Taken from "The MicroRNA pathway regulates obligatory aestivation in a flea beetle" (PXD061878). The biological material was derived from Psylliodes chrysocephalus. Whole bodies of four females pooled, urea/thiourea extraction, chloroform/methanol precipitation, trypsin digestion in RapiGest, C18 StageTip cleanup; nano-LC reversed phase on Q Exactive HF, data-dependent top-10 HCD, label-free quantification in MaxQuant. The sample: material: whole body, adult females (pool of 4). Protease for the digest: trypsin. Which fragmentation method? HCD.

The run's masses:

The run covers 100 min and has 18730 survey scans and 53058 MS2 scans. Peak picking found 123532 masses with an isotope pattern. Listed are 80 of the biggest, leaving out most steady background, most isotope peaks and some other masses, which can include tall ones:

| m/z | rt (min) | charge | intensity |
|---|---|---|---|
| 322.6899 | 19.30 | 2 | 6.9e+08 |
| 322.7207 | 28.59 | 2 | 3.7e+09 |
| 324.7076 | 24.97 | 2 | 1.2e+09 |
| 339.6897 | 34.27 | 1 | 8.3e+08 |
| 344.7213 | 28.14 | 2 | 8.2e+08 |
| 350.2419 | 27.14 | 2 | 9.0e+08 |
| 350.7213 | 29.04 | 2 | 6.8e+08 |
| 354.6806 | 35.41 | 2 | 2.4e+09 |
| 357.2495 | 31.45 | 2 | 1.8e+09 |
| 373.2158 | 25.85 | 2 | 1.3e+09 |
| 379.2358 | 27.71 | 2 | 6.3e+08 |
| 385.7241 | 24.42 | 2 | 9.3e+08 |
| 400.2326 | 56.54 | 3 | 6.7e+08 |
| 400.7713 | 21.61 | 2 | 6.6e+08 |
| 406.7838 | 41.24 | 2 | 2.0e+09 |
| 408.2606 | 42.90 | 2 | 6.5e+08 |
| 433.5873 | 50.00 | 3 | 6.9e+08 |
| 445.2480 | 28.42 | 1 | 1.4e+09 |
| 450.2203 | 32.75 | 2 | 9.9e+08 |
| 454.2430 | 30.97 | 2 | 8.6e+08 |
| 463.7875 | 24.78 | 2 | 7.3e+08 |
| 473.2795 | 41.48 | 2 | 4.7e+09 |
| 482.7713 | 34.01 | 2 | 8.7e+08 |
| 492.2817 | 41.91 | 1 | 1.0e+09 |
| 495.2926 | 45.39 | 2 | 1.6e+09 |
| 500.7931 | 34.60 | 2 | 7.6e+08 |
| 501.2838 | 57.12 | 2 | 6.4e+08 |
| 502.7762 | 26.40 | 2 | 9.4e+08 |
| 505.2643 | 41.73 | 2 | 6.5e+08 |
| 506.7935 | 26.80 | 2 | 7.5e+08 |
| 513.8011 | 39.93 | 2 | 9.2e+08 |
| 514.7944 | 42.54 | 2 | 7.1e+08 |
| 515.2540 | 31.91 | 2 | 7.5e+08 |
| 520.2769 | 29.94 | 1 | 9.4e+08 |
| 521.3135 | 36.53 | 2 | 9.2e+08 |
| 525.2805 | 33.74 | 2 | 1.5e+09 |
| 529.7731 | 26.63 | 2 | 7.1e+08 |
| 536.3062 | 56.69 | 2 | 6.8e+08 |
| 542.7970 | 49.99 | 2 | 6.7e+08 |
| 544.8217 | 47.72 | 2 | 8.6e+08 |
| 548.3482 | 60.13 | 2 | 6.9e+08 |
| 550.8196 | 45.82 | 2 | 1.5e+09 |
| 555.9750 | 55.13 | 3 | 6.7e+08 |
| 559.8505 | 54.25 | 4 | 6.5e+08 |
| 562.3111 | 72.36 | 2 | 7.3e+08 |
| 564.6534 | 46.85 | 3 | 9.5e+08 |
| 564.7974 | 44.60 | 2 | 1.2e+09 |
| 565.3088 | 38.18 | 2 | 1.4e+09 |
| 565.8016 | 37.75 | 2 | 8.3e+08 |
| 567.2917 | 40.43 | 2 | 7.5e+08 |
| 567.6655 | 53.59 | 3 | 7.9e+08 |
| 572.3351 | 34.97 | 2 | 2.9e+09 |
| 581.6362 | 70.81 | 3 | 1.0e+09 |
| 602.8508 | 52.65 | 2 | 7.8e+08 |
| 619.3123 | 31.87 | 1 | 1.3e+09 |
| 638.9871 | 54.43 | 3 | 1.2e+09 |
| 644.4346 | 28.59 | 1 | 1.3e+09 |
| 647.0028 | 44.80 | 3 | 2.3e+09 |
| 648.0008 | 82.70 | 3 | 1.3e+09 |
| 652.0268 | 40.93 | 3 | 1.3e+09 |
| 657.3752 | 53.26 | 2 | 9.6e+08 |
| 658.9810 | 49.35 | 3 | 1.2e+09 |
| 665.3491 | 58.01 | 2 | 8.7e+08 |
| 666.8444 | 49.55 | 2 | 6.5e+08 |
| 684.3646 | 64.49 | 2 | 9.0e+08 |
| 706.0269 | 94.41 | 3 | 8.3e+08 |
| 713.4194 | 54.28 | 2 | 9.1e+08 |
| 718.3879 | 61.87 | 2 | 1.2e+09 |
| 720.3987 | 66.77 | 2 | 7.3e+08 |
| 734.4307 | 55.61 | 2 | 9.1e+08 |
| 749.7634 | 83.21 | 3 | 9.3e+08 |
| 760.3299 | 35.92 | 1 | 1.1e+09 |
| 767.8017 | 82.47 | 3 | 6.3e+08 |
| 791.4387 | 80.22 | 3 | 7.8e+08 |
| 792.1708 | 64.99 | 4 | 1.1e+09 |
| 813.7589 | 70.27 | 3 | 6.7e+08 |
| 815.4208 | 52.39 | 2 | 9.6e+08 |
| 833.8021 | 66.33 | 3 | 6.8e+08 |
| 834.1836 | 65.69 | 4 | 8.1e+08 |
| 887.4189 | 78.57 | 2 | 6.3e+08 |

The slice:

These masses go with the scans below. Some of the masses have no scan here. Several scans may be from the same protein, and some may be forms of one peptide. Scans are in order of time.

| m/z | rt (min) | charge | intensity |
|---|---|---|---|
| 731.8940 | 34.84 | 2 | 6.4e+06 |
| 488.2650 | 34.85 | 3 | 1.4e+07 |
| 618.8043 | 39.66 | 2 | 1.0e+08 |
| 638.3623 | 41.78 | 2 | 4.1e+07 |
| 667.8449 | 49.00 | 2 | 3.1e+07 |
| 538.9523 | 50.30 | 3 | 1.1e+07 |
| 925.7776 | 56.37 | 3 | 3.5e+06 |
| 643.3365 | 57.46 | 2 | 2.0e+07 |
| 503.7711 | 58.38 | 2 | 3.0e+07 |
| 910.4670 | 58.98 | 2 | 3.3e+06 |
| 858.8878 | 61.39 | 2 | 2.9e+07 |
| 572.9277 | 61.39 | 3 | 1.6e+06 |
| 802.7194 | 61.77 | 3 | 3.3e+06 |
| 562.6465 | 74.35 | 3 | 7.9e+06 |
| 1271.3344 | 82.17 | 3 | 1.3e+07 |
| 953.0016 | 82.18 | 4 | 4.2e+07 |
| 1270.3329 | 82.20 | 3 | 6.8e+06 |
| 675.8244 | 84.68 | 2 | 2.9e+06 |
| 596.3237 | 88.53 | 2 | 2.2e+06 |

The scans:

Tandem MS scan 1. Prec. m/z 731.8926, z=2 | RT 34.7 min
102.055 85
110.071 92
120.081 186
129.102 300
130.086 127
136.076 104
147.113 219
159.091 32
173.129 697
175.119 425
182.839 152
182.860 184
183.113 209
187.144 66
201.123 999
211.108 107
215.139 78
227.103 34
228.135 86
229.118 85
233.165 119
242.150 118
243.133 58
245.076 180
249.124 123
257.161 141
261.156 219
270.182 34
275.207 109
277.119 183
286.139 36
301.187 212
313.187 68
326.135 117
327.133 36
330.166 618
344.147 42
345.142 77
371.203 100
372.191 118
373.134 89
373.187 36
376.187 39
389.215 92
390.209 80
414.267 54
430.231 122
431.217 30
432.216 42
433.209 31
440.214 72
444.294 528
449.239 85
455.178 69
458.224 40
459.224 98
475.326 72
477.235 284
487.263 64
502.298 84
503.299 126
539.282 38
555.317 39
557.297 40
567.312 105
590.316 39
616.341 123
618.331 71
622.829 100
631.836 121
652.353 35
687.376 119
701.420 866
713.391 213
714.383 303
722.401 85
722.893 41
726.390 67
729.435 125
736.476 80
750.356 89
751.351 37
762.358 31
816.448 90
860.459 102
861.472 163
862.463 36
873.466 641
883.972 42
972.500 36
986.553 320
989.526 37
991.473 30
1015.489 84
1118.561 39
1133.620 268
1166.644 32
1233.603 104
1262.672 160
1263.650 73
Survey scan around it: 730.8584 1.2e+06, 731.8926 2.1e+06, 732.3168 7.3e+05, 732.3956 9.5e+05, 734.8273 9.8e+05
Fragment assignments: 201.123 = b2, 701.420 = y6, 173.129 = a2, 873.466 = y8, 330.166 = b3, 986.553 = y9, 129.102 = y1-H2O, 477.235 = b4, 1133.620 = y10, 147.113 = y1, 183.113 = b2-H2O, 120.081 = imm(F), 277.119 = internal EF, 1262.672 = y11, 130.086 = y1-NH3, 249.124 = internal EF-CO, 631.836 = y11(2+), 275.207 = y2, 567.312 = y10(2+), 622.829 = y11-H2O(2+), 459.224 = b4-H2O, 816.448 = y7, 449.239 = a4, 102.055 = imm(E), 215.139 = internal LE-CO, 475.326 = y4, 243.133 = internal LE, 722.893 = precursor-H2O(2+), 555.317 = internal PETVK, 590.316 = b5, 286.139 = internal LGD, 227.103 = internal PE, 433.209 = internal FLGD
Candidates, best first:
- SLEFLGDPETVKK: 0.99
Protein: Phosphoglycerate mutase (PSYICH_LOCUS4495, A0A9P0CMQ4)
Probable co-eluting peptide: EVDEQMLNIQNK [z=2] - 229.118 = b2, 261.156 = y2, 344.147 = b3, 389.215 = y3, 502.298 = y4, 616.341 = y5

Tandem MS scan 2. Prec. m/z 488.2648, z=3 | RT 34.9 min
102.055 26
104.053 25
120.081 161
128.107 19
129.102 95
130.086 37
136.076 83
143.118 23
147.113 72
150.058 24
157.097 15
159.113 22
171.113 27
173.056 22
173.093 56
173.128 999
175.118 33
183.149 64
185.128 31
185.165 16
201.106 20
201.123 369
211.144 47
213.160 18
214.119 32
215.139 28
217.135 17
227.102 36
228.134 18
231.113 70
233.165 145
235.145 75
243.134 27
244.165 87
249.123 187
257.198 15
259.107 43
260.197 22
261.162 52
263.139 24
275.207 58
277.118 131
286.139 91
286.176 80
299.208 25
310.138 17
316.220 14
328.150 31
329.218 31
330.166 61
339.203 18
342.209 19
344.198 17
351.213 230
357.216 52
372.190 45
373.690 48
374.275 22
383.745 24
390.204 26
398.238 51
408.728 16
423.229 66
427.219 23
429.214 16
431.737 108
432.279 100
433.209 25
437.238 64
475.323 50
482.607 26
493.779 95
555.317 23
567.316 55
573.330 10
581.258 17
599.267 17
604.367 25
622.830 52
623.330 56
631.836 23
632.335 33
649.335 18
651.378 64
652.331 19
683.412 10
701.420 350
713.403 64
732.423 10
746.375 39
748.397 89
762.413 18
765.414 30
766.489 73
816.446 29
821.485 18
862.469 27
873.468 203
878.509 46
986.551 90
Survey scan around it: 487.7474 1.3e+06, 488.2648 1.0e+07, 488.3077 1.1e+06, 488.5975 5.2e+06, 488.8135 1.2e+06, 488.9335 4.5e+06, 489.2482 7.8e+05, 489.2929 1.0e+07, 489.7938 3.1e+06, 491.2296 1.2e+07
Same neutral mass as scan 1, at another charge and at about the same time. Shared peaks include that scan's y2, y4, y6, y7, y8, y9, y10(2+) and y11(2+).
Fragment assignments: 173.128 = a2, 201.123 = b2, 701.420 = y6, 351.213 = y6(2+), 873.468 = y8, 249.123 = internal EF-CO, 120.081 = imm(F), 233.165 = internal FL-CO, 277.118 = internal EF, 493.779 = y9(2+), 129.102 = y1-H2O, 286.139 = internal LGD, 986.551 = y9, 147.113 = y1, 437.238 = y8(2+), 330.166 = b3, 275.207 = y2, 623.330 = y11-H2O(2+) isotope, 567.316 = y10(2+), 622.830 = y11-H2O(2+), 261.162 = internal FL, 475.323 = y4, 372.190 = internal LEF-H2O, 259.107 = internal EF-H2O, 130.086 = y1-NH3, 227.102 = internal PE, 632.335 = y11(2+) isotope, 329.218 = internal TVK, 328.150 = internal PET, 816.446 = y7, 215.139 = internal LE-CO, 171.113 = internal LG, 243.134 = internal LE, 390.204 = internal LEF, 102.055 = imm(E), 433.209 = internal FLGD, 604.367 = y5, 427.219 = internal PETV, 555.317 = internal PETVK, 143.118 = internal LG-CO, 631.836 = y11(2+), 173.056 = internal GD, 374.275 = y3, 342.209 = y6-H2O(2+), 310.138 = internal PET-H2O, 408.728 = y7(2+), 257.198 = y2-H2O, 683.412 = y6-H2O
Candidates, best first:
- SLEFLGDPETVKK: 0.99
Protein: Phosphoglycerate mutase (PSYICH_LOCUS4495, A0A9P0CMQ4)

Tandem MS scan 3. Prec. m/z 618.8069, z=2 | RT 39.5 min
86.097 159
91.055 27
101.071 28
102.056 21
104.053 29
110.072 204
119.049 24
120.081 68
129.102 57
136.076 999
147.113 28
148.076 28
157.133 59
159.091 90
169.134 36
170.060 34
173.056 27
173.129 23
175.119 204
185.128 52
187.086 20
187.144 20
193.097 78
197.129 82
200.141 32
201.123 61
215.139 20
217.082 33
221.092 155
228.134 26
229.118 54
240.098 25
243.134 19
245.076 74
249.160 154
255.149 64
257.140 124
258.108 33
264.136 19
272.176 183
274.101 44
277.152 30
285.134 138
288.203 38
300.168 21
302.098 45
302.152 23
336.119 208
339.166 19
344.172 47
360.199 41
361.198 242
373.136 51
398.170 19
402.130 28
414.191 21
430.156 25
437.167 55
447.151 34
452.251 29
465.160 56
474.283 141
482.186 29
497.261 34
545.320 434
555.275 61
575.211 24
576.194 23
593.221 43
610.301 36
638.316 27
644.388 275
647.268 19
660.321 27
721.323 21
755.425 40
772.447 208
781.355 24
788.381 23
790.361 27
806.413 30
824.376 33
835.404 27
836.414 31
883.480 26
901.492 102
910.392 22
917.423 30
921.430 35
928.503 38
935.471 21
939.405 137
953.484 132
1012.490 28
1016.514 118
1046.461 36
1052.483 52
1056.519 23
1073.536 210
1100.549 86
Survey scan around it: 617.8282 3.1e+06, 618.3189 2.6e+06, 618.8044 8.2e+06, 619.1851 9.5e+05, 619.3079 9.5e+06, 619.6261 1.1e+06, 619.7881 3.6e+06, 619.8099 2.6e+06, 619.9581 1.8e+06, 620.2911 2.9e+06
Fragment assignments: 136.076 = imm(Y), 545.320 = y4, 644.388 = y5, 361.198 = y2, 1073.536 = y9, 336.119 = b3, 772.447 = y6, 175.119 = y1, 272.176 = internal IW-CO, 86.097 = imm(L/I), 221.092 = b2, 474.283 = y3, 1016.514 = y8, 901.492 = y7, 159.091 = imm(W), 193.097 = a2, 245.076 = internal DE, 157.133 = internal AI-CO, 465.160 = b4, 437.167 = a4, 185.128 = internal AI, 373.136 = internal DEQ, 344.172 = y2-NH3, 302.098 = internal GDE, 593.221 = b5, 755.425 = y6-NH3, 447.151 = b4-H2O, 258.108 = internal EQ, 217.082 = internal DE-CO, 200.141 = internal QV-CO, 101.071 = imm(Q), 173.056 = internal GD, 228.134 = internal QV, 883.480 = y7-H2O, 240.098 = internal EQ-H2O, 430.156 = internal GDEQ, 575.211 = b5-H2O, 1056.519 = y9-NH3, 576.194 = b5-NH3, 102.056 = imm(E), 300.168 = internal IW
Candidates, best first:
- YGDEQVAIWR: 0.99
Protein: Phosphoglycerate mutase (PSYICH_LOCUS4495, A0A9P0CMQ4)

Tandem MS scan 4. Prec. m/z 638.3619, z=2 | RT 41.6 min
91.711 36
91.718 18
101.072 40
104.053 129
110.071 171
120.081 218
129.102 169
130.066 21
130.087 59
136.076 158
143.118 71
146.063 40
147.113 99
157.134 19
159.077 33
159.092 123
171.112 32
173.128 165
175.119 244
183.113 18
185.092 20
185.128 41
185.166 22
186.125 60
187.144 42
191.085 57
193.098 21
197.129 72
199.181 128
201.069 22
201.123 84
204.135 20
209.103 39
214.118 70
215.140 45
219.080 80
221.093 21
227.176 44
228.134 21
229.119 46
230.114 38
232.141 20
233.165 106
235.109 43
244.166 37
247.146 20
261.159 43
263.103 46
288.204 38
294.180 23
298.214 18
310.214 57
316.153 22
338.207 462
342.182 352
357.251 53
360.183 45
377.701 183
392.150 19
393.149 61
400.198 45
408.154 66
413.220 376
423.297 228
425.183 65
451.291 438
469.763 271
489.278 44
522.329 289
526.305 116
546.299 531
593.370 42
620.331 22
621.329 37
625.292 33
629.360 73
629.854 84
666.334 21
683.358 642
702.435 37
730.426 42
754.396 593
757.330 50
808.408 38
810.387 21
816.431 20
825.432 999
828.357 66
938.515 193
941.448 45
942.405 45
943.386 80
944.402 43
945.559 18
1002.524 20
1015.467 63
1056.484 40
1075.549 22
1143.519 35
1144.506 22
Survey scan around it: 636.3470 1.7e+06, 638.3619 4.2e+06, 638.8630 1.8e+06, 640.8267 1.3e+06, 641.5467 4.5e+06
Fragment assignments: 825.432 = y8, 683.358 = y6, 754.396 = y7, 546.299 = y5, 338.207 = b3, 451.291 = b4, 413.220 = y8(2+), 342.182 = y6(2+), 522.329 = b5, 469.763 = y9(2+), 175.119 = y1, 423.297 = a4, 938.515 = y9, 377.701 = y7(2+), 110.071 = imm(H), 173.128 = internal SL-CO, 199.181 = internal IL-CO, 526.305 = y10(2+), 201.123 = internal SL, 629.854 = precursor-NH3(2+), 629.360 = precursor-H2O(2+), 197.129 = a2, 310.214 = a3, 227.176 = internal IL, 489.278 = y4, 593.370 = b6, 730.426 = b7, 185.128 = internal IA, 101.072 = imm(Q), 209.103 = internal AH, 808.408 = y8-NH3, 288.204 = y2, 666.334 = y6-NH3, 157.134 = internal IA-CO, 298.214 = internal LIA, 183.113 = internal SL-H2O
Candidates, best first:
- [Gln->pyro-Glu]-QILIAAHGNSLR: 0.99
Protein: Phosphoglycerate mutase (PSYICH_LOCUS4495, A0A9P0CMQ4)

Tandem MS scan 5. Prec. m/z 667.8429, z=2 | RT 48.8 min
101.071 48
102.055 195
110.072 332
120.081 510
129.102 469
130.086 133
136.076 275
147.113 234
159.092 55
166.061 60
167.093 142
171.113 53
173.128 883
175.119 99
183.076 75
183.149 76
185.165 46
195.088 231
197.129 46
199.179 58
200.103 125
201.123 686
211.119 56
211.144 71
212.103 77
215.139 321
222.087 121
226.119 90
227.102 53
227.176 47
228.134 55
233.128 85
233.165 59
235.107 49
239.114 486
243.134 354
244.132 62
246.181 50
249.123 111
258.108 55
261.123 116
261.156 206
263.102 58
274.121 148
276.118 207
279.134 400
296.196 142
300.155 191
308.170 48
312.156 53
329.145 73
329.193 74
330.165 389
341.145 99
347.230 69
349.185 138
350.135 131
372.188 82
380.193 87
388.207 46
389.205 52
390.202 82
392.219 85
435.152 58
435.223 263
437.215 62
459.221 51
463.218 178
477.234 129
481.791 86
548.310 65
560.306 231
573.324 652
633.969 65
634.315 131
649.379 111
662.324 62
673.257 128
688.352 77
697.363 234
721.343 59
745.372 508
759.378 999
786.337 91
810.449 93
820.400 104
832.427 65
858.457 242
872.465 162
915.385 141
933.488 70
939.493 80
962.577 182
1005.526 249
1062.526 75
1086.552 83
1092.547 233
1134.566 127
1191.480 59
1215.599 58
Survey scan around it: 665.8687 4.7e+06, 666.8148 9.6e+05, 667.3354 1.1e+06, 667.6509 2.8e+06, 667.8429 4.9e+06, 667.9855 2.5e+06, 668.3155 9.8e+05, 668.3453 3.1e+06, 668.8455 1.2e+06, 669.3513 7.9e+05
Against scan 1, the neutral mass is about 128.10 Da lighter. Recurring here: scan 1's b2, b3, b4 and y1. Moved by the same mass: that scan's y4 to 347.230 (y3 here), y6 to 573.324 (y5 here), y7 to 688.352 (y6 here), y8 to 745.372 (y7 here), y9 to 858.457 (y8 here).
Fragment assignments: 173.128 = a2, 201.123 = b2, 573.324 = y5, 120.081 = imm(F), 745.372 = y7, 129.102 = y1-H2O, 330.165 = b3, 1005.526 = y9, 858.457 = y8, 147.113 = y1, 102.055 = imm(E), 130.086 = y1-NH3, 477.234 = b4, 1134.566 = y10, 390.202 = internal LEF, 688.352 = y6, 347.230 = y3, 312.156 = b3-H2O, 459.221 = b4-H2O, 246.181 = y2
Candidates, best first:
- SLEFLGDPETVK: 0.99
Protein: Phosphoglycerate mutase (PSYICH_LOCUS4495, A0A9P0CMQ4)
Probable co-eluting peptide: THGDFDLEFEIHGLENK [z=3] - 239.114 = b2, 261.156 = y2, 560.306 = y5, 673.257 = b6, 697.363 = y6, 786.337 = b7, 810.449 = y7, 915.385 = b8, 939.493 = y8, 1086.552 = y9, 1215.599 = y10

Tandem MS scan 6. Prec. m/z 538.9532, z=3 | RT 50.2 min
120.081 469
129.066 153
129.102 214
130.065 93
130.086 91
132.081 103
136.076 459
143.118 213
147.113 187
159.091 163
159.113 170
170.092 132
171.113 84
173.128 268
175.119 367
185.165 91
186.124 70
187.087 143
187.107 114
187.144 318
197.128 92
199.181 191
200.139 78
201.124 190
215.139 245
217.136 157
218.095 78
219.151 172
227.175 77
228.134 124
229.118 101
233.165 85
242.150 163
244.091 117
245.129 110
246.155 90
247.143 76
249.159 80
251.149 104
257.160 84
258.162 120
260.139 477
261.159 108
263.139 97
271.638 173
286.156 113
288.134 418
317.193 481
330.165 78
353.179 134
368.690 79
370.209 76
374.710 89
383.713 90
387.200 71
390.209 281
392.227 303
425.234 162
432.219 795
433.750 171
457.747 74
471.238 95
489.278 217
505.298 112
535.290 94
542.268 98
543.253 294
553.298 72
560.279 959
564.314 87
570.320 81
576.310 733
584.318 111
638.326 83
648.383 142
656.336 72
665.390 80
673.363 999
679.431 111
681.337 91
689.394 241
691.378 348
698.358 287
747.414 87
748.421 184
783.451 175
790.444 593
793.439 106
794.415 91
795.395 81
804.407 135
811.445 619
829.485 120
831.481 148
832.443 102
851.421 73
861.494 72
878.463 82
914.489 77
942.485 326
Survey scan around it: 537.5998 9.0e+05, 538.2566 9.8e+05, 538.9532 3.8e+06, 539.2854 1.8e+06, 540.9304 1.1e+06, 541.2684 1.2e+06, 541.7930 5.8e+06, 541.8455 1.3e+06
Fragment assignments: 673.363 = y6, 560.279 = y5, 432.219 = y4, 811.445 = b7, 317.193 = y3, 136.076 = imm(Y), 175.119 = y1, 942.485 = b8, 543.253 = y5-NH3, 698.358 = b6, 783.451 = a7, 271.638 = y5-H2O(2+), 804.407 = y7, 584.318 = b5, 793.439 = b7-H2O, 542.268 = y5-H2O, 471.238 = b4, 681.337 = b6-NH3, 794.415 = b7-NH3, 246.155 = y2, 914.489 = a8, 656.336 = y6-NH3
Candidates, best first:
- YGIHLNLMLQDAAR: 0.99
Protein: Transferrin-like domain-containing protein (PSYICH_LOCUS6740, A0A9P0CT42)
Probable co-eluting peptide: QLQVTLDQLSVSQR [z=3] - 242.150 = b2, 370.209 = b3, 390.209 = y3, 489.278 = y4, 570.320 = b5, 576.310 = y5, 689.394 = y6

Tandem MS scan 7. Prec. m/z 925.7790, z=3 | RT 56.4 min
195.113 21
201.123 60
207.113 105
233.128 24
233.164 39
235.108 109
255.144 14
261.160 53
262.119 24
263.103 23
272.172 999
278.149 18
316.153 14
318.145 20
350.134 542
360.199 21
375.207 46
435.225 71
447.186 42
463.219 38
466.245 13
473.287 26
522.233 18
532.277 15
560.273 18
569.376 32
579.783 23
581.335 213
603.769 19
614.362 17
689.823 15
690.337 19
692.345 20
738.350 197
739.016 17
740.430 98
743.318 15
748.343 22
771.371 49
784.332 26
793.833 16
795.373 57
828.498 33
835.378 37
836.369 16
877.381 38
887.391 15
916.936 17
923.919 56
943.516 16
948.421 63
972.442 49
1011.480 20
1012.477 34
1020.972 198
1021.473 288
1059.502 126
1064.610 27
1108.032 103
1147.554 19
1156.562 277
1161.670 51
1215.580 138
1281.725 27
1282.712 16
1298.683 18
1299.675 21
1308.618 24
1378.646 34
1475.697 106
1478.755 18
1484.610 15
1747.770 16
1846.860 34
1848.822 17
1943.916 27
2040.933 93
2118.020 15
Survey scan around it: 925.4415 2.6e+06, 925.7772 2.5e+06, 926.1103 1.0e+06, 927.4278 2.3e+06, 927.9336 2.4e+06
Fragment assignments: 272.172 = y2, 350.134 = b3, 1156.562 = y20(2+), 1059.502 = y18(2+), 235.108 = b2, 207.113 = a2, 1108.032 = y19(2+), 435.225 = a4, 463.219 = b4, 828.498 = y7, 263.103 = internal FD, 195.113 = internal PP, 1147.554 = y20-H2O(2+), 560.273 = b5, 614.362 = y5, 943.516 = y8, 532.277 = a5, 2118.020 = y18, 255.144 = y2-NH3
Candidates, best first:
- SFDIPPPPMEADHAYYDTIVKDPR as its M+1 isotope: 0.90
Protein: Phosphoglycerate mutase (PSYICH_LOCUS4495, A0A9P0CMQ4)

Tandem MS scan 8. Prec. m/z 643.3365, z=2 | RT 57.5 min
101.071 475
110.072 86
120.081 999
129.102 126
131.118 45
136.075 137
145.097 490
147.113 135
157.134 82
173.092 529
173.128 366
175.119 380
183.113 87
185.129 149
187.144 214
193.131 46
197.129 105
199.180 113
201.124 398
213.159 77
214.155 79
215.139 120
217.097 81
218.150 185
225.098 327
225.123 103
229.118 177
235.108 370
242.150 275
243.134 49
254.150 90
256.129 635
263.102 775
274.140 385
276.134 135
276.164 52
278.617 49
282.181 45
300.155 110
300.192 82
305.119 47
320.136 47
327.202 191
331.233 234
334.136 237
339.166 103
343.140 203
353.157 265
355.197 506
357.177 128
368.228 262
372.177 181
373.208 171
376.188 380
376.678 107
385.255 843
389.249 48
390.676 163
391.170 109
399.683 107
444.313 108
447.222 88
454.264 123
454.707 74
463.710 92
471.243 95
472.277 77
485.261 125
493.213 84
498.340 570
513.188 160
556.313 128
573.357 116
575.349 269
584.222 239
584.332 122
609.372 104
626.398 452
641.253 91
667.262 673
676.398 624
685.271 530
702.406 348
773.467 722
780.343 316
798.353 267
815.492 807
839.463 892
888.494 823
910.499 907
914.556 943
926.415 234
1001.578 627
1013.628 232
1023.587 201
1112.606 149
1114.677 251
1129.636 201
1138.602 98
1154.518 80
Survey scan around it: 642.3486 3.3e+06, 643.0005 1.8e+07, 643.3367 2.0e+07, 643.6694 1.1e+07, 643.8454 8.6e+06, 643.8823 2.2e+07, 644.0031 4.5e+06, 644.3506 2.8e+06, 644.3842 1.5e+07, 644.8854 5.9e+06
Fragment assignments: 120.081 = imm(F), 910.499 = y8, 839.463 = y7, 263.102 = b2, 676.398 = y6, 376.188 = b3, 175.119 = y1, 235.108 = a2, 780.343 = b7-H2O, 575.349 = y5, 798.353 = b7, 1023.587 = y9, 136.075 = imm(Y), 300.155 = internal DIA, 1138.602 = y10, 447.222 = b4, 300.192 = internal SVL, 276.164 = y2, 389.249 = y3, 282.181 = internal SVL-H2O
Candidates, best first:
- FDIAYTSVLTR: 0.90
Protein: Phosphoglycerate mutase (PSYICH_LOCUS4495, A0A9P0CMQ4)

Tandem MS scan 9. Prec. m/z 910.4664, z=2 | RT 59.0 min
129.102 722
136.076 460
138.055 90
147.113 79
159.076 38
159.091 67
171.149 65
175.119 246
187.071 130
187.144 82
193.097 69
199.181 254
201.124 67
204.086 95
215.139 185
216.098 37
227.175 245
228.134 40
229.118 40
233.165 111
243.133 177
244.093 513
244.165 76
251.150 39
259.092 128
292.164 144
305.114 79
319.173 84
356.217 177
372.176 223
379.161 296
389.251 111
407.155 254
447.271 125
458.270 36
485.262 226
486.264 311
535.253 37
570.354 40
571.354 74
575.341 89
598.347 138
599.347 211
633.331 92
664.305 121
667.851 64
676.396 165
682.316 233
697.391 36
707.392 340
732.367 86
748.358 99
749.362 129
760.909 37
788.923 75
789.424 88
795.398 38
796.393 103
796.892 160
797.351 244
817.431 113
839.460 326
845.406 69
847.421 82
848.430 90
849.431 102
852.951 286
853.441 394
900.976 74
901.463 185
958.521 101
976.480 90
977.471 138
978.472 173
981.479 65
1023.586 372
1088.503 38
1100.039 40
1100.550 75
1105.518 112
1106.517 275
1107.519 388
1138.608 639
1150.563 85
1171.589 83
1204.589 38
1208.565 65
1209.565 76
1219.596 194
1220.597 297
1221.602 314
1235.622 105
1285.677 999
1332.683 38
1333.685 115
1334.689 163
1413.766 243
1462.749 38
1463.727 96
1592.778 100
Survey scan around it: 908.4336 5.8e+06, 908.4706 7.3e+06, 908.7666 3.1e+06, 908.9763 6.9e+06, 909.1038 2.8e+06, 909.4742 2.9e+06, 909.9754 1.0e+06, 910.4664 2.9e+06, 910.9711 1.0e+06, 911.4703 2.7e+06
Against scan 8, this peptide measures about 534.26 Da heavier. Recurring here: scan 8's y1, y3, y5, y6, y7, y9 and y10. Moved by the same mass: that scan's b2 to 797.351 (b7 here), b4 to 981.479 (b9 here).
Fragment assignments: 1285.677 = y11, 1138.608 = y10, 244.093 = b3, 136.076 = imm(Y), 1023.586 = y9, 707.392 = y12(2+), 839.460 = y7, 379.161 = a4, 852.951 = y15(2+), 407.155 = b4, 175.119 = y1, 797.351 = b7, 1413.766 = y12, 682.316 = b6, 901.463 = precursor-H2O(2+), 676.396 = y6, 187.071 = b2, 664.305 = b6-H2O, 817.431 = y14(2+), 389.251 = y3, 575.341 = y5, 789.424 = y13(2+) isotope, 788.923 = y13(2+), 981.479 = b9, 159.076 = a2, 535.253 = b5, 216.098 = a3
Candidates, best first:
- DAGYKFDIAYTSVLTR: 0.99
Protein: Phosphoglycerate mutase (PSYICH_LOCUS4495, A0A9P0CMQ4)

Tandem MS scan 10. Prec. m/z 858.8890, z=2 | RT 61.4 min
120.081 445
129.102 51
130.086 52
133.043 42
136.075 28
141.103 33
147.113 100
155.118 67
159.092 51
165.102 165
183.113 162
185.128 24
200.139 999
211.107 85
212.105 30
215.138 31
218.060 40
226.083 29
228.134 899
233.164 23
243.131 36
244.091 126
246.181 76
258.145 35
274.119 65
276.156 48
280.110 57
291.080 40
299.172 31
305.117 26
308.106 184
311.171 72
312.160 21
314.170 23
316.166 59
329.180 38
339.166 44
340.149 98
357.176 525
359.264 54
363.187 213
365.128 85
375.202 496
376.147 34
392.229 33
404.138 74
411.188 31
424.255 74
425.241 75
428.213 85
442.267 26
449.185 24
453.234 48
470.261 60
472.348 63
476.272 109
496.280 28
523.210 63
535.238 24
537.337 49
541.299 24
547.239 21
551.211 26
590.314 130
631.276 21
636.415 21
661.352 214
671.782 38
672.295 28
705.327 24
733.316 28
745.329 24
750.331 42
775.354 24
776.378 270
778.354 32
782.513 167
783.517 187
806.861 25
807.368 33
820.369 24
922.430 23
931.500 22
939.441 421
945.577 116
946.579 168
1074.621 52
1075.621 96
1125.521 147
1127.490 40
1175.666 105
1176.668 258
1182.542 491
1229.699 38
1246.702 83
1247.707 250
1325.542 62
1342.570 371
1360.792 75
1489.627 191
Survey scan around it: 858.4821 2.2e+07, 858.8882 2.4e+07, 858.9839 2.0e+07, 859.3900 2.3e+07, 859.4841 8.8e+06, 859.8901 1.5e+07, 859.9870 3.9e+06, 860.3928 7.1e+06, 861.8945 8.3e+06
Fragment assignments: 200.139 = a2, 228.134 = b2, 375.202 = b3, 1182.542 = y10, 120.081 = imm(F), 939.441 = y8, 1342.570 = y11, 776.378 = y7, 661.352 = y6, 363.187 = y3, 308.106 = internal FC[Carbamidomethyl], 1125.521 = y9, 590.314 = y5, 476.272 = y4, 147.113 = y1, 211.107 = b2-NH3, 365.128 = internal FC[Carbamidomethyl]G, 404.138 = internal C[Carbamidomethyl]GW, 1325.542 = y11-NH3, 280.110 = internal FC[Carbamidomethyl]-CO, 130.086 = y1-NH3, 129.102 = y1-H2O, 159.092 = imm(W), 276.156 = y2, 133.043 = imm(C(cam)), 218.060 = internal C[Carbamidomethyl]G, 258.145 = y2-H2O, 299.172 = internal ANL, 136.075 = imm(Y), 551.211 = internal FC[Carbamidomethyl]GW, 745.329 = y12(2+), 535.238 = b4
Candidates, best first:
- NLFC[Carbamidomethyl]GWYDANLSEK: 0.99
Protein: Phosphoglycerate mutase (PSYICH_LOCUS4495, A0A9P0CMQ4)

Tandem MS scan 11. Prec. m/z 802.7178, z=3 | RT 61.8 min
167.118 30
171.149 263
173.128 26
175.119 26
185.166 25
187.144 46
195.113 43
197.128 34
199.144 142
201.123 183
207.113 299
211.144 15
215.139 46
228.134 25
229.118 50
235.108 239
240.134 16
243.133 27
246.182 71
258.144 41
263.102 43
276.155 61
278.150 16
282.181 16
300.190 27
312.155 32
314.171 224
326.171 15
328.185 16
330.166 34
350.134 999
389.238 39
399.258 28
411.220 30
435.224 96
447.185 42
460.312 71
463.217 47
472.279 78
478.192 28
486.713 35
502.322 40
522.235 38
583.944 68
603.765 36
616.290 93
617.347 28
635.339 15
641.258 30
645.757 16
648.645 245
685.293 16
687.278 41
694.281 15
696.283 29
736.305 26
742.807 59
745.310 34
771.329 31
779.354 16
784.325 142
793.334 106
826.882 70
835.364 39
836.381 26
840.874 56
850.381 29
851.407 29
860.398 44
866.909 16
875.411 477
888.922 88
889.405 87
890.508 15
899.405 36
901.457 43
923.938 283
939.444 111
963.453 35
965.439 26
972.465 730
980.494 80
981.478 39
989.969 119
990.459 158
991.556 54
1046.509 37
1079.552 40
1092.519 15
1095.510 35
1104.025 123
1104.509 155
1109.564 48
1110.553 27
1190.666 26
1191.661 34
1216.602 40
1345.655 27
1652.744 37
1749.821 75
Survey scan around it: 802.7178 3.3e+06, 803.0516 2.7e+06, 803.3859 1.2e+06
Fragment assignments: 350.134 = b3, 972.465 = y17(2+), 875.411 = y15(2+), 207.113 = a2, 923.938 = y16(2+), 235.108 = b2, 201.123 = internal DI-CO, 435.224 = a4, 1749.821 = y15, 246.182 = y2, 460.312 = y4, 826.882 = y14(2+), 229.118 = internal DI, 1109.564 = y9, 463.217 = b4, 215.139 = internal TI, 187.144 = internal TI-CO, 263.102 = internal FD, 195.113 = internal PP, 963.453 = y17-H2O(2+), 330.166 = internal DTI, 197.128 = internal TI-H2O, 312.155 = internal DTI-H2O, 641.258 = internal PPMEAD, 167.118 = internal PP-CO, 211.144 = internal IP, 326.171 = internal DIP
Candidates, best first:
- SFDIPPPPMEADHAYYDTIVK: 0.99
Protein: Phosphoglycerate mutase (PSYICH_LOCUS4495, A0A9P0CMQ4)

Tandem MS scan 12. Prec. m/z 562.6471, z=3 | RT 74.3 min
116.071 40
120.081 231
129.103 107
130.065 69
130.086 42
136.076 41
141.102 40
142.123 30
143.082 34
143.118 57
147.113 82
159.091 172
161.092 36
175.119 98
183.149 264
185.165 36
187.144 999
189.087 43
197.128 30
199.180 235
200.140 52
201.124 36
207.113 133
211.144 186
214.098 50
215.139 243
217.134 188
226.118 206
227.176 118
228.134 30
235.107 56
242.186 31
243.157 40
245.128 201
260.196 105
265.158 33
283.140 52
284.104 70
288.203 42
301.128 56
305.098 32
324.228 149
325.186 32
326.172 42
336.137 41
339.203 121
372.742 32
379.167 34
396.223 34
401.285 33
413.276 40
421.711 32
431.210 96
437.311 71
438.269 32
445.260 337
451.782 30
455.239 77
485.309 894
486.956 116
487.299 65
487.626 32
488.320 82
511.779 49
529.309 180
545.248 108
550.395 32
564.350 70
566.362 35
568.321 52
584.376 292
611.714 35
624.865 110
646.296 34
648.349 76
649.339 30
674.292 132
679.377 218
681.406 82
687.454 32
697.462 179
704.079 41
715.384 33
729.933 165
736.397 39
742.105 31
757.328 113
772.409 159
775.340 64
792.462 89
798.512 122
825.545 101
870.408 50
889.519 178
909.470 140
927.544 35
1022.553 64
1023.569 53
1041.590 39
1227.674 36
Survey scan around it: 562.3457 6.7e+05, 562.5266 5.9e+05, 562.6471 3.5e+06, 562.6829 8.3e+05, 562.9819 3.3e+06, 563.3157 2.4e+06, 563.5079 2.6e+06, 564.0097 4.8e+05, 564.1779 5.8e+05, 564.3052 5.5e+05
Fragment assignments: 187.144 = a2, 485.309 = y4, 584.376 = y5, 215.139 = b2, 120.081 = imm(F), 697.462 = y6, 159.091 = imm(W), 674.292 = internal PFWNE, 798.512 = y7, 339.203 = internal PQI, 545.248 = internal PFWN, 129.103 = y1-H2O, 260.196 = y2, 431.210 = internal PFW, 147.113 = y1, 775.340 = internal PFWNET, 870.408 = b7-H2O, 130.086 = y1-NH3, 243.157 = y4(2+), 1041.590 = y9, 736.397 = y12(2+), 1227.674 = y10, 927.544 = y8, 438.269 = internal IVPQ, 325.186 = internal VPQ, 242.186 = y2-H2O, 197.128 = b2-H2O
Candidates, best first:
- TLPFWNETIVPQIK: 0.99
Protein: Phosphoglycerate mutase (PSYICH_LOCUS4495, A0A9P0CMQ4)

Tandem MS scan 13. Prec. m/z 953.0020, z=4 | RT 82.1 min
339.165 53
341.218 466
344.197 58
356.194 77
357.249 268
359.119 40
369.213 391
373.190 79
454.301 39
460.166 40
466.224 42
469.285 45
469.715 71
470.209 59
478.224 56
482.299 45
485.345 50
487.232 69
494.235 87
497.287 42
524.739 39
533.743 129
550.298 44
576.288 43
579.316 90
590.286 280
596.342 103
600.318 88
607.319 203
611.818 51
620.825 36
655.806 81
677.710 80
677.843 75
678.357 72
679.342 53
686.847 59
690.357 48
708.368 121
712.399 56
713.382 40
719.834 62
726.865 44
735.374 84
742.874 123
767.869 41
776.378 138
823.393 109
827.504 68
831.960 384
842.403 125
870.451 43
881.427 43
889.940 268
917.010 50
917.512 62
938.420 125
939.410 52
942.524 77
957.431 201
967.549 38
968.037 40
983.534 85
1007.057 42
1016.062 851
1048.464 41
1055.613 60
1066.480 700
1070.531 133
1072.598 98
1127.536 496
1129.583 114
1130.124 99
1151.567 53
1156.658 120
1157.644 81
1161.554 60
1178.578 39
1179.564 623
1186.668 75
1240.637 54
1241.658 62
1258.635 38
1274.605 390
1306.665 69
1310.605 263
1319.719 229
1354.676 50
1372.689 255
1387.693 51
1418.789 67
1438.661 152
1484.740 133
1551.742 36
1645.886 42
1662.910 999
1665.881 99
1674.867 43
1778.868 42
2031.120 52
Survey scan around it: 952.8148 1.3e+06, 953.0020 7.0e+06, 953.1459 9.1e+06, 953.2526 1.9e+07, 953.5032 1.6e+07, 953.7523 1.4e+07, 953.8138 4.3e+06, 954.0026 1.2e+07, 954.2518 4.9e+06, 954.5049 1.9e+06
Fragment assignments: 1662.910 = y14, 1016.062 = y18(2+), 1066.480 = b9, 1179.564 = b10, 341.218 = internal LNL, 369.213 = internal LPTG, 831.960 = y14(2+), 590.286 = b10(2+), 889.940 = b15(2+), 357.249 = y3, 1310.605 = b11, 1319.719 = y11, 607.319 = b5, 1438.661 = b12, 776.378 = b13(2+), 533.743 = b9(2+), 938.420 = b8, 708.368 = b6, 1156.658 = y10, 823.393 = b7, 1072.598 = y19(2+), 494.235 = b4, 655.806 = b11(2+), 677.710 = y18(3+), 373.190 = internal QIM, 356.194 = internal QLN, 942.524 = y8, 469.715 = b8(2+), 487.232 = internal MQLN, 827.504 = y7, 1418.789 = y12, 719.834 = b12(2+), 917.512 = y16(2+) isotope, 1055.613 = y9, 1161.554 = b10-H2O, 344.197 = internal PFV, 1151.567 = a10, 2031.120 = y18, 485.345 = y4, 917.010 = y16(2+), 690.357 = b6-H2O, 881.427 = b15-NH3(2+), 1007.057 = y18-H2O(2+), 1778.868 = b15, 1645.886 = y14-NH3, 767.869 = b13-NH3(2+), 1048.464 = b9-H2O, 359.119 = internal DDQ, 460.166 = internal TDDQ, 524.739 = b9-H2O(2+), 1551.742 = b13
Candidates, best first:
- HLDQLTDDQIMQLNLPTGIPFVYTLDDNLKPIK: 0.99
Protein: Phosphoglycerate mutase (PSYICH_LOCUS4495, A0A9P0CMQ4)
Probable co-eluting peptide: IVFHPEFLSSTNPLFGLDYEEFVR [z=3] - 497.287 = b4, 550.298 = y4, 679.342 = y5, 842.403 = y6, 870.451 = b7, 957.431 = y7, 983.534 = b8, 1127.536 = y9, 1274.605 = y10, 1372.689 = b12, 1387.693 = y11, 1484.740 = y12

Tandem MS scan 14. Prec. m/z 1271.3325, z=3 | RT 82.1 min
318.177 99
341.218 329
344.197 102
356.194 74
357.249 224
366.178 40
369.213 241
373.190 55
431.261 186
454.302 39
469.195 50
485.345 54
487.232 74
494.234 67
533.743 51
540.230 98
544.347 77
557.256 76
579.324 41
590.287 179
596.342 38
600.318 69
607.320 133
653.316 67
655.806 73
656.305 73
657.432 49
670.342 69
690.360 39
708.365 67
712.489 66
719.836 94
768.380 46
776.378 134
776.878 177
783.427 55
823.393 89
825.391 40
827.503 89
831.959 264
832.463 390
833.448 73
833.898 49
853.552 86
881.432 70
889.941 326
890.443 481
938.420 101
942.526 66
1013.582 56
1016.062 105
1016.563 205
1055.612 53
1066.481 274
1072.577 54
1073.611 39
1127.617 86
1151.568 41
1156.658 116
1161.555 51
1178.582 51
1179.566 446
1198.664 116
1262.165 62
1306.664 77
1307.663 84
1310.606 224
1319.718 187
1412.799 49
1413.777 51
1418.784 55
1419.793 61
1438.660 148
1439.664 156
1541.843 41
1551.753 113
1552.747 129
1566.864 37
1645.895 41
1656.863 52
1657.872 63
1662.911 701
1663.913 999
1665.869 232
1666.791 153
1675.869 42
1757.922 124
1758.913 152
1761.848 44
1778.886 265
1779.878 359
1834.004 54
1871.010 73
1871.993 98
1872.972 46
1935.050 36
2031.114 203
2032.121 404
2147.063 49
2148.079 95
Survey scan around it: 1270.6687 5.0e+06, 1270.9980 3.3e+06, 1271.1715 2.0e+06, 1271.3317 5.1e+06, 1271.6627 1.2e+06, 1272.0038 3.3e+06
Fragment assignments: 1663.913 = y14 isotope, 1662.911 = y14, 890.443 = b15(2+) isotope, 1179.566 = b10, 2032.121 = y18 isotope, 832.463 = y14(2+) isotope, 1779.878 = b15 isotope, 341.218 = internal LNL, 889.941 = b15(2+), 1066.481 = b9, 1778.886 = b15, 831.959 = y14(2+), 369.213 = internal LPTG, 1310.606 = b11, 357.249 = y3, 1016.563 = y18(2+) isotope, 2031.114 = y18, 1319.718 = y11, 590.287 = b10(2+), 776.878 = b13(2+) isotope, 1439.664 = b12 isotope, 1438.660 = b12, 776.378 = b13(2+), 607.320 = b5, 1552.747 = b13 isotope, 1156.658 = y10, 1551.753 = b13, 1016.062 = y18(2+), 344.197 = internal PFV, 938.420 = b8, 2148.079 = b19 isotope, 719.836 = b12(2+), 823.393 = b7, 827.503 = y7, 356.194 = internal QLN, 487.232 = internal MQLN, 656.305 = b11(2+) isotope, 655.806 = b11(2+), 881.432 = b15-NH3(2+), 708.365 = b6, 494.234 = b4, 942.526 = y8, 1419.793 = y12 isotope, 1418.784 = y12, 783.427 = y13(2+), 373.190 = internal QIM, 485.345 = y4, 1055.612 = y9, 1161.555 = b10-H2O, 533.743 = b9(2+), 2147.063 = b19, 1761.848 = b15-NH3, 1151.568 = a10, 1645.895 = y14-NH3, 579.324 = a5, 366.178 = b3, 690.360 = b6-H2O
Candidates, best first:
- HLDQLTDDQIMQLNLPTGIPFVYTLDDNLKPIK as its M+3 isotope: 0.55
- HLDQLTDDQIMQLN[Deamidated]LPTGIPFVYTLDDNLKPIK as its M+2 isotope: 0.40
Either deamidation, or the instrument picked a heavier isotope.
Protein: Phosphoglycerate mutase (PSYICH_LOCUS4495, A0A9P0CMQ4)

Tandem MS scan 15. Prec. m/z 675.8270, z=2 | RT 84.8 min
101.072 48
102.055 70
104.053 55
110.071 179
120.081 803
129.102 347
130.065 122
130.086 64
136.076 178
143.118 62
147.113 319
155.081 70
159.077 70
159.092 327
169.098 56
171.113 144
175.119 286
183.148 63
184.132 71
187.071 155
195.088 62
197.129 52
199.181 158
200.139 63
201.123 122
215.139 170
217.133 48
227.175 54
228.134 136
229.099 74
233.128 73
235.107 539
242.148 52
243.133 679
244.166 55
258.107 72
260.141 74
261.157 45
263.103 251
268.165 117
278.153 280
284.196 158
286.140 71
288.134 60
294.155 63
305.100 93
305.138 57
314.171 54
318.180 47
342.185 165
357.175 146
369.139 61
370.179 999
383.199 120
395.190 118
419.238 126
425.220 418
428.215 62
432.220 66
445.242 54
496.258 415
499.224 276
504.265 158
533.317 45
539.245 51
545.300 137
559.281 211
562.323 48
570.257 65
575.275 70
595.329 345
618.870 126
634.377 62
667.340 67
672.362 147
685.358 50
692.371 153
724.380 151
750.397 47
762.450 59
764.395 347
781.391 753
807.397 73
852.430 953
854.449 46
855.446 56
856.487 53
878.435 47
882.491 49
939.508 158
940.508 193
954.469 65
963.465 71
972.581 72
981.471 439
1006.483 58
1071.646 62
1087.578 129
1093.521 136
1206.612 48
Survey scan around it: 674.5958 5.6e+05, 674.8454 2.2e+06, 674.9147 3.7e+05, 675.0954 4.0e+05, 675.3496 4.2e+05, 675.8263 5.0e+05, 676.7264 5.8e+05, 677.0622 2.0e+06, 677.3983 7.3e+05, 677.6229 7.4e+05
Fragment assignments: 370.179 = b3, 852.430 = y8, 120.081 = imm(F), 781.391 = y7, 243.133 = internal LE, 981.471 = y9, 425.220 = y3, 496.258 = y4, 129.102 = y1-H2O, 595.329 = y5, 147.113 = y1, 278.153 = y2, 499.224 = b4, 215.139 = internal LE-CO, 342.185 = a3, 199.181 = internal LL-CO, 187.071 = internal GE, 724.380 = y6, 357.175 = internal AGEV, 171.113 = internal VA, 229.099 = a2, 260.141 = y2-H2O, 258.107 = internal EAG, 286.140 = internal GEV, 963.465 = y9-H2O, 159.077 = internal GE-CO, 102.055 = imm(E), 570.257 = b5, 130.086 = y1-NH3, 143.118 = internal VA-CO, 104.053 = imm(M), 314.171 = internal LEA, 227.175 = internal LL, 318.180 = internal VAF
Candidates, best first:
- C[Pyro-carbamidomethyl]LLEAGEVAFMK: 0.70
Protein: Transferrin-like domain-containing protein (PSYICH_LOCUS6740, A0A9P0CT42), if the peptide is right

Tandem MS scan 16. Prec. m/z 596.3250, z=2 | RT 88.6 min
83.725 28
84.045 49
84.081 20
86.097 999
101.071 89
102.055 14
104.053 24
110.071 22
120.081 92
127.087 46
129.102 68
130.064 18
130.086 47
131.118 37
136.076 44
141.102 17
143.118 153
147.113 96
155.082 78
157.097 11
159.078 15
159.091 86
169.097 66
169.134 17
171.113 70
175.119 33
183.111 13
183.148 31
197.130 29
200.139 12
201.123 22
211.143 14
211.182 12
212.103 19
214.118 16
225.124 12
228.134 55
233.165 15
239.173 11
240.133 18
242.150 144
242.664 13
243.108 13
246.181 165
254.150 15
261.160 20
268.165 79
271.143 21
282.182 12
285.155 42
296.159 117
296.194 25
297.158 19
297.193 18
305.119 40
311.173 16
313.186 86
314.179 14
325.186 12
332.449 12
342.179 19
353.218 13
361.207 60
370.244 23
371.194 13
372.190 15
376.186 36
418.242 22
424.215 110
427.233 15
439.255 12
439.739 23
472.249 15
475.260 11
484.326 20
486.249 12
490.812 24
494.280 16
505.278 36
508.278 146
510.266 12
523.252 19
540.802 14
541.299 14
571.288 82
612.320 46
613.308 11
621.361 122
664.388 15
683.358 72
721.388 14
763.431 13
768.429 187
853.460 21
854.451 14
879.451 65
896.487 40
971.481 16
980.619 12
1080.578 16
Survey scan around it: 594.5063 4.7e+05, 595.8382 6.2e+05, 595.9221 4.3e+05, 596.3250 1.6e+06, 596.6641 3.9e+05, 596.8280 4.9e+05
Fragment assignments: 86.097 = imm(L/I), 768.429 = y6, 246.181 = y2, 508.278 = y4, 242.150 = internal LQ, 621.361 = y5, 296.159 = b3, 424.215 = b4, 147.113 = y1, 120.081 = imm(F), 101.071 = imm(Q), 313.186 = internal ALQ, 571.288 = b5, 268.165 = a3, 155.082 = a2, 129.102 = y1-H2O, 879.451 = y7-NH3, 361.207 = y3, 84.045 = a1, 130.086 = y1-NH3, 896.487 = y7, 376.186 = internal LFD, 439.739 = y7-H2O(2+), 84.081 = imm(K-NH3), 261.160 = internal FL, 523.252 = internal FLFD, 233.165 = internal FL-CO, 540.802 = y9(2+)
Candidates, best first:
- [Gln->pyro-Glu]-QALQFLFDVK: 0.99
Protein: Conserved oligomeric Golgi complex subunit 1 (PSYICH_LOCUS10187, A0A9P0CWT0)

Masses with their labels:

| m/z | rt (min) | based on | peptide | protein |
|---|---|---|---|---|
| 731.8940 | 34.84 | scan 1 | SLEFLGDPETVKK | Phosphoglycerate mutase (A0A9P0CMQ4) |
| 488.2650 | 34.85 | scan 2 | SLEFLGDPETVKK | Phosphoglycerate mutase (A0A9P0CMQ4) |
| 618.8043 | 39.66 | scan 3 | YGDEQVAIWR | Phosphoglycerate mutase (A0A9P0CMQ4) |
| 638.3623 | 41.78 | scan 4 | [Gln->pyro-Glu]-QILIAAHGNSLR | Phosphoglycerate mutase (A0A9P0CMQ4) |
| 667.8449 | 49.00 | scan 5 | SLEFLGDPETVK | Phosphoglycerate mutase (A0A9P0CMQ4) |
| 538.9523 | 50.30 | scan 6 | YGIHLNLMLQDAAR | Transferrin-like domain-containing protein (A0A9P0CT42) |
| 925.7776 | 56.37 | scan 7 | SFDIPPPPMEADHAYYDTIVKDPR as its M+1 isotope | Phosphoglycerate mutase (A0A9P0CMQ4) |
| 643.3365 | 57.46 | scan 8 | FDIAYTSVLTR | Phosphoglycerate mutase (A0A9P0CMQ4) |
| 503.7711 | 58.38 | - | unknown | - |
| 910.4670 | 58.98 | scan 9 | DAGYKFDIAYTSVLTR | Phosphoglycerate mutase (A0A9P0CMQ4) |
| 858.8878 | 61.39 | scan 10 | NLFC[Carbamidomethyl]GWYDANLSEK | Phosphoglycerate mutase (A0A9P0CMQ4) |
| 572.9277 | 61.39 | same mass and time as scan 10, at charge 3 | NLFC[Carbamidomethyl]GWYDANLSEK | Phosphoglycerate mutase (A0A9P0CMQ4) |
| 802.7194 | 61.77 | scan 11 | SFDIPPPPMEADHAYYDTIVK | Phosphoglycerate mutase (A0A9P0CMQ4) |
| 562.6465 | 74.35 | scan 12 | TLPFWNETIVPQIK | Phosphoglycerate mutase (A0A9P0CMQ4) |
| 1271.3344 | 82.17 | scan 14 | HLDQLTDDQIMQLNLPTGIPFVYTLDDNLKPIK as its M+3 isotope (uncertain) | Phosphoglycerate mutase (A0A9P0CMQ4) |
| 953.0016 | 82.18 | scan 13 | HLDQLTDDQIMQLNLPTGIPFVYTLDDNLKPIK | Phosphoglycerate mutase (A0A9P0CMQ4) |
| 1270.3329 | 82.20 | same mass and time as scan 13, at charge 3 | HLDQLTDDQIMQLNLPTGIPFVYTLDDNLKPIK | Phosphoglycerate mutase (A0A9P0CMQ4) |
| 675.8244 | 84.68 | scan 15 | C[Pyro-carbamidomethyl]LLEAGEVAFMK (uncertain) | Transferrin-like domain-containing protein (A0A9P0CT42), if the peptide is right |
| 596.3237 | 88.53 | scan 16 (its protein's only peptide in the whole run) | [Gln->pyro-Glu]-QALQFLFDVK | Conserved oligomeric Golgi complex subunit 1 (A0A9P0CWT0) (rests on one peptide) |

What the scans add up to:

- Scans 1, 2, 3, 4, 5, 7, 8, 9, 10, 11, 12, 13 and 14: 11 peptides of Phosphoglycerate mutase (PSYICH_LOCUS4495, A0A9P0CMQ4). These scans cover residues 53-66, 80-95, 140-149, 151-174, 197-210, 214-225 and 230-275 of its 287 residues.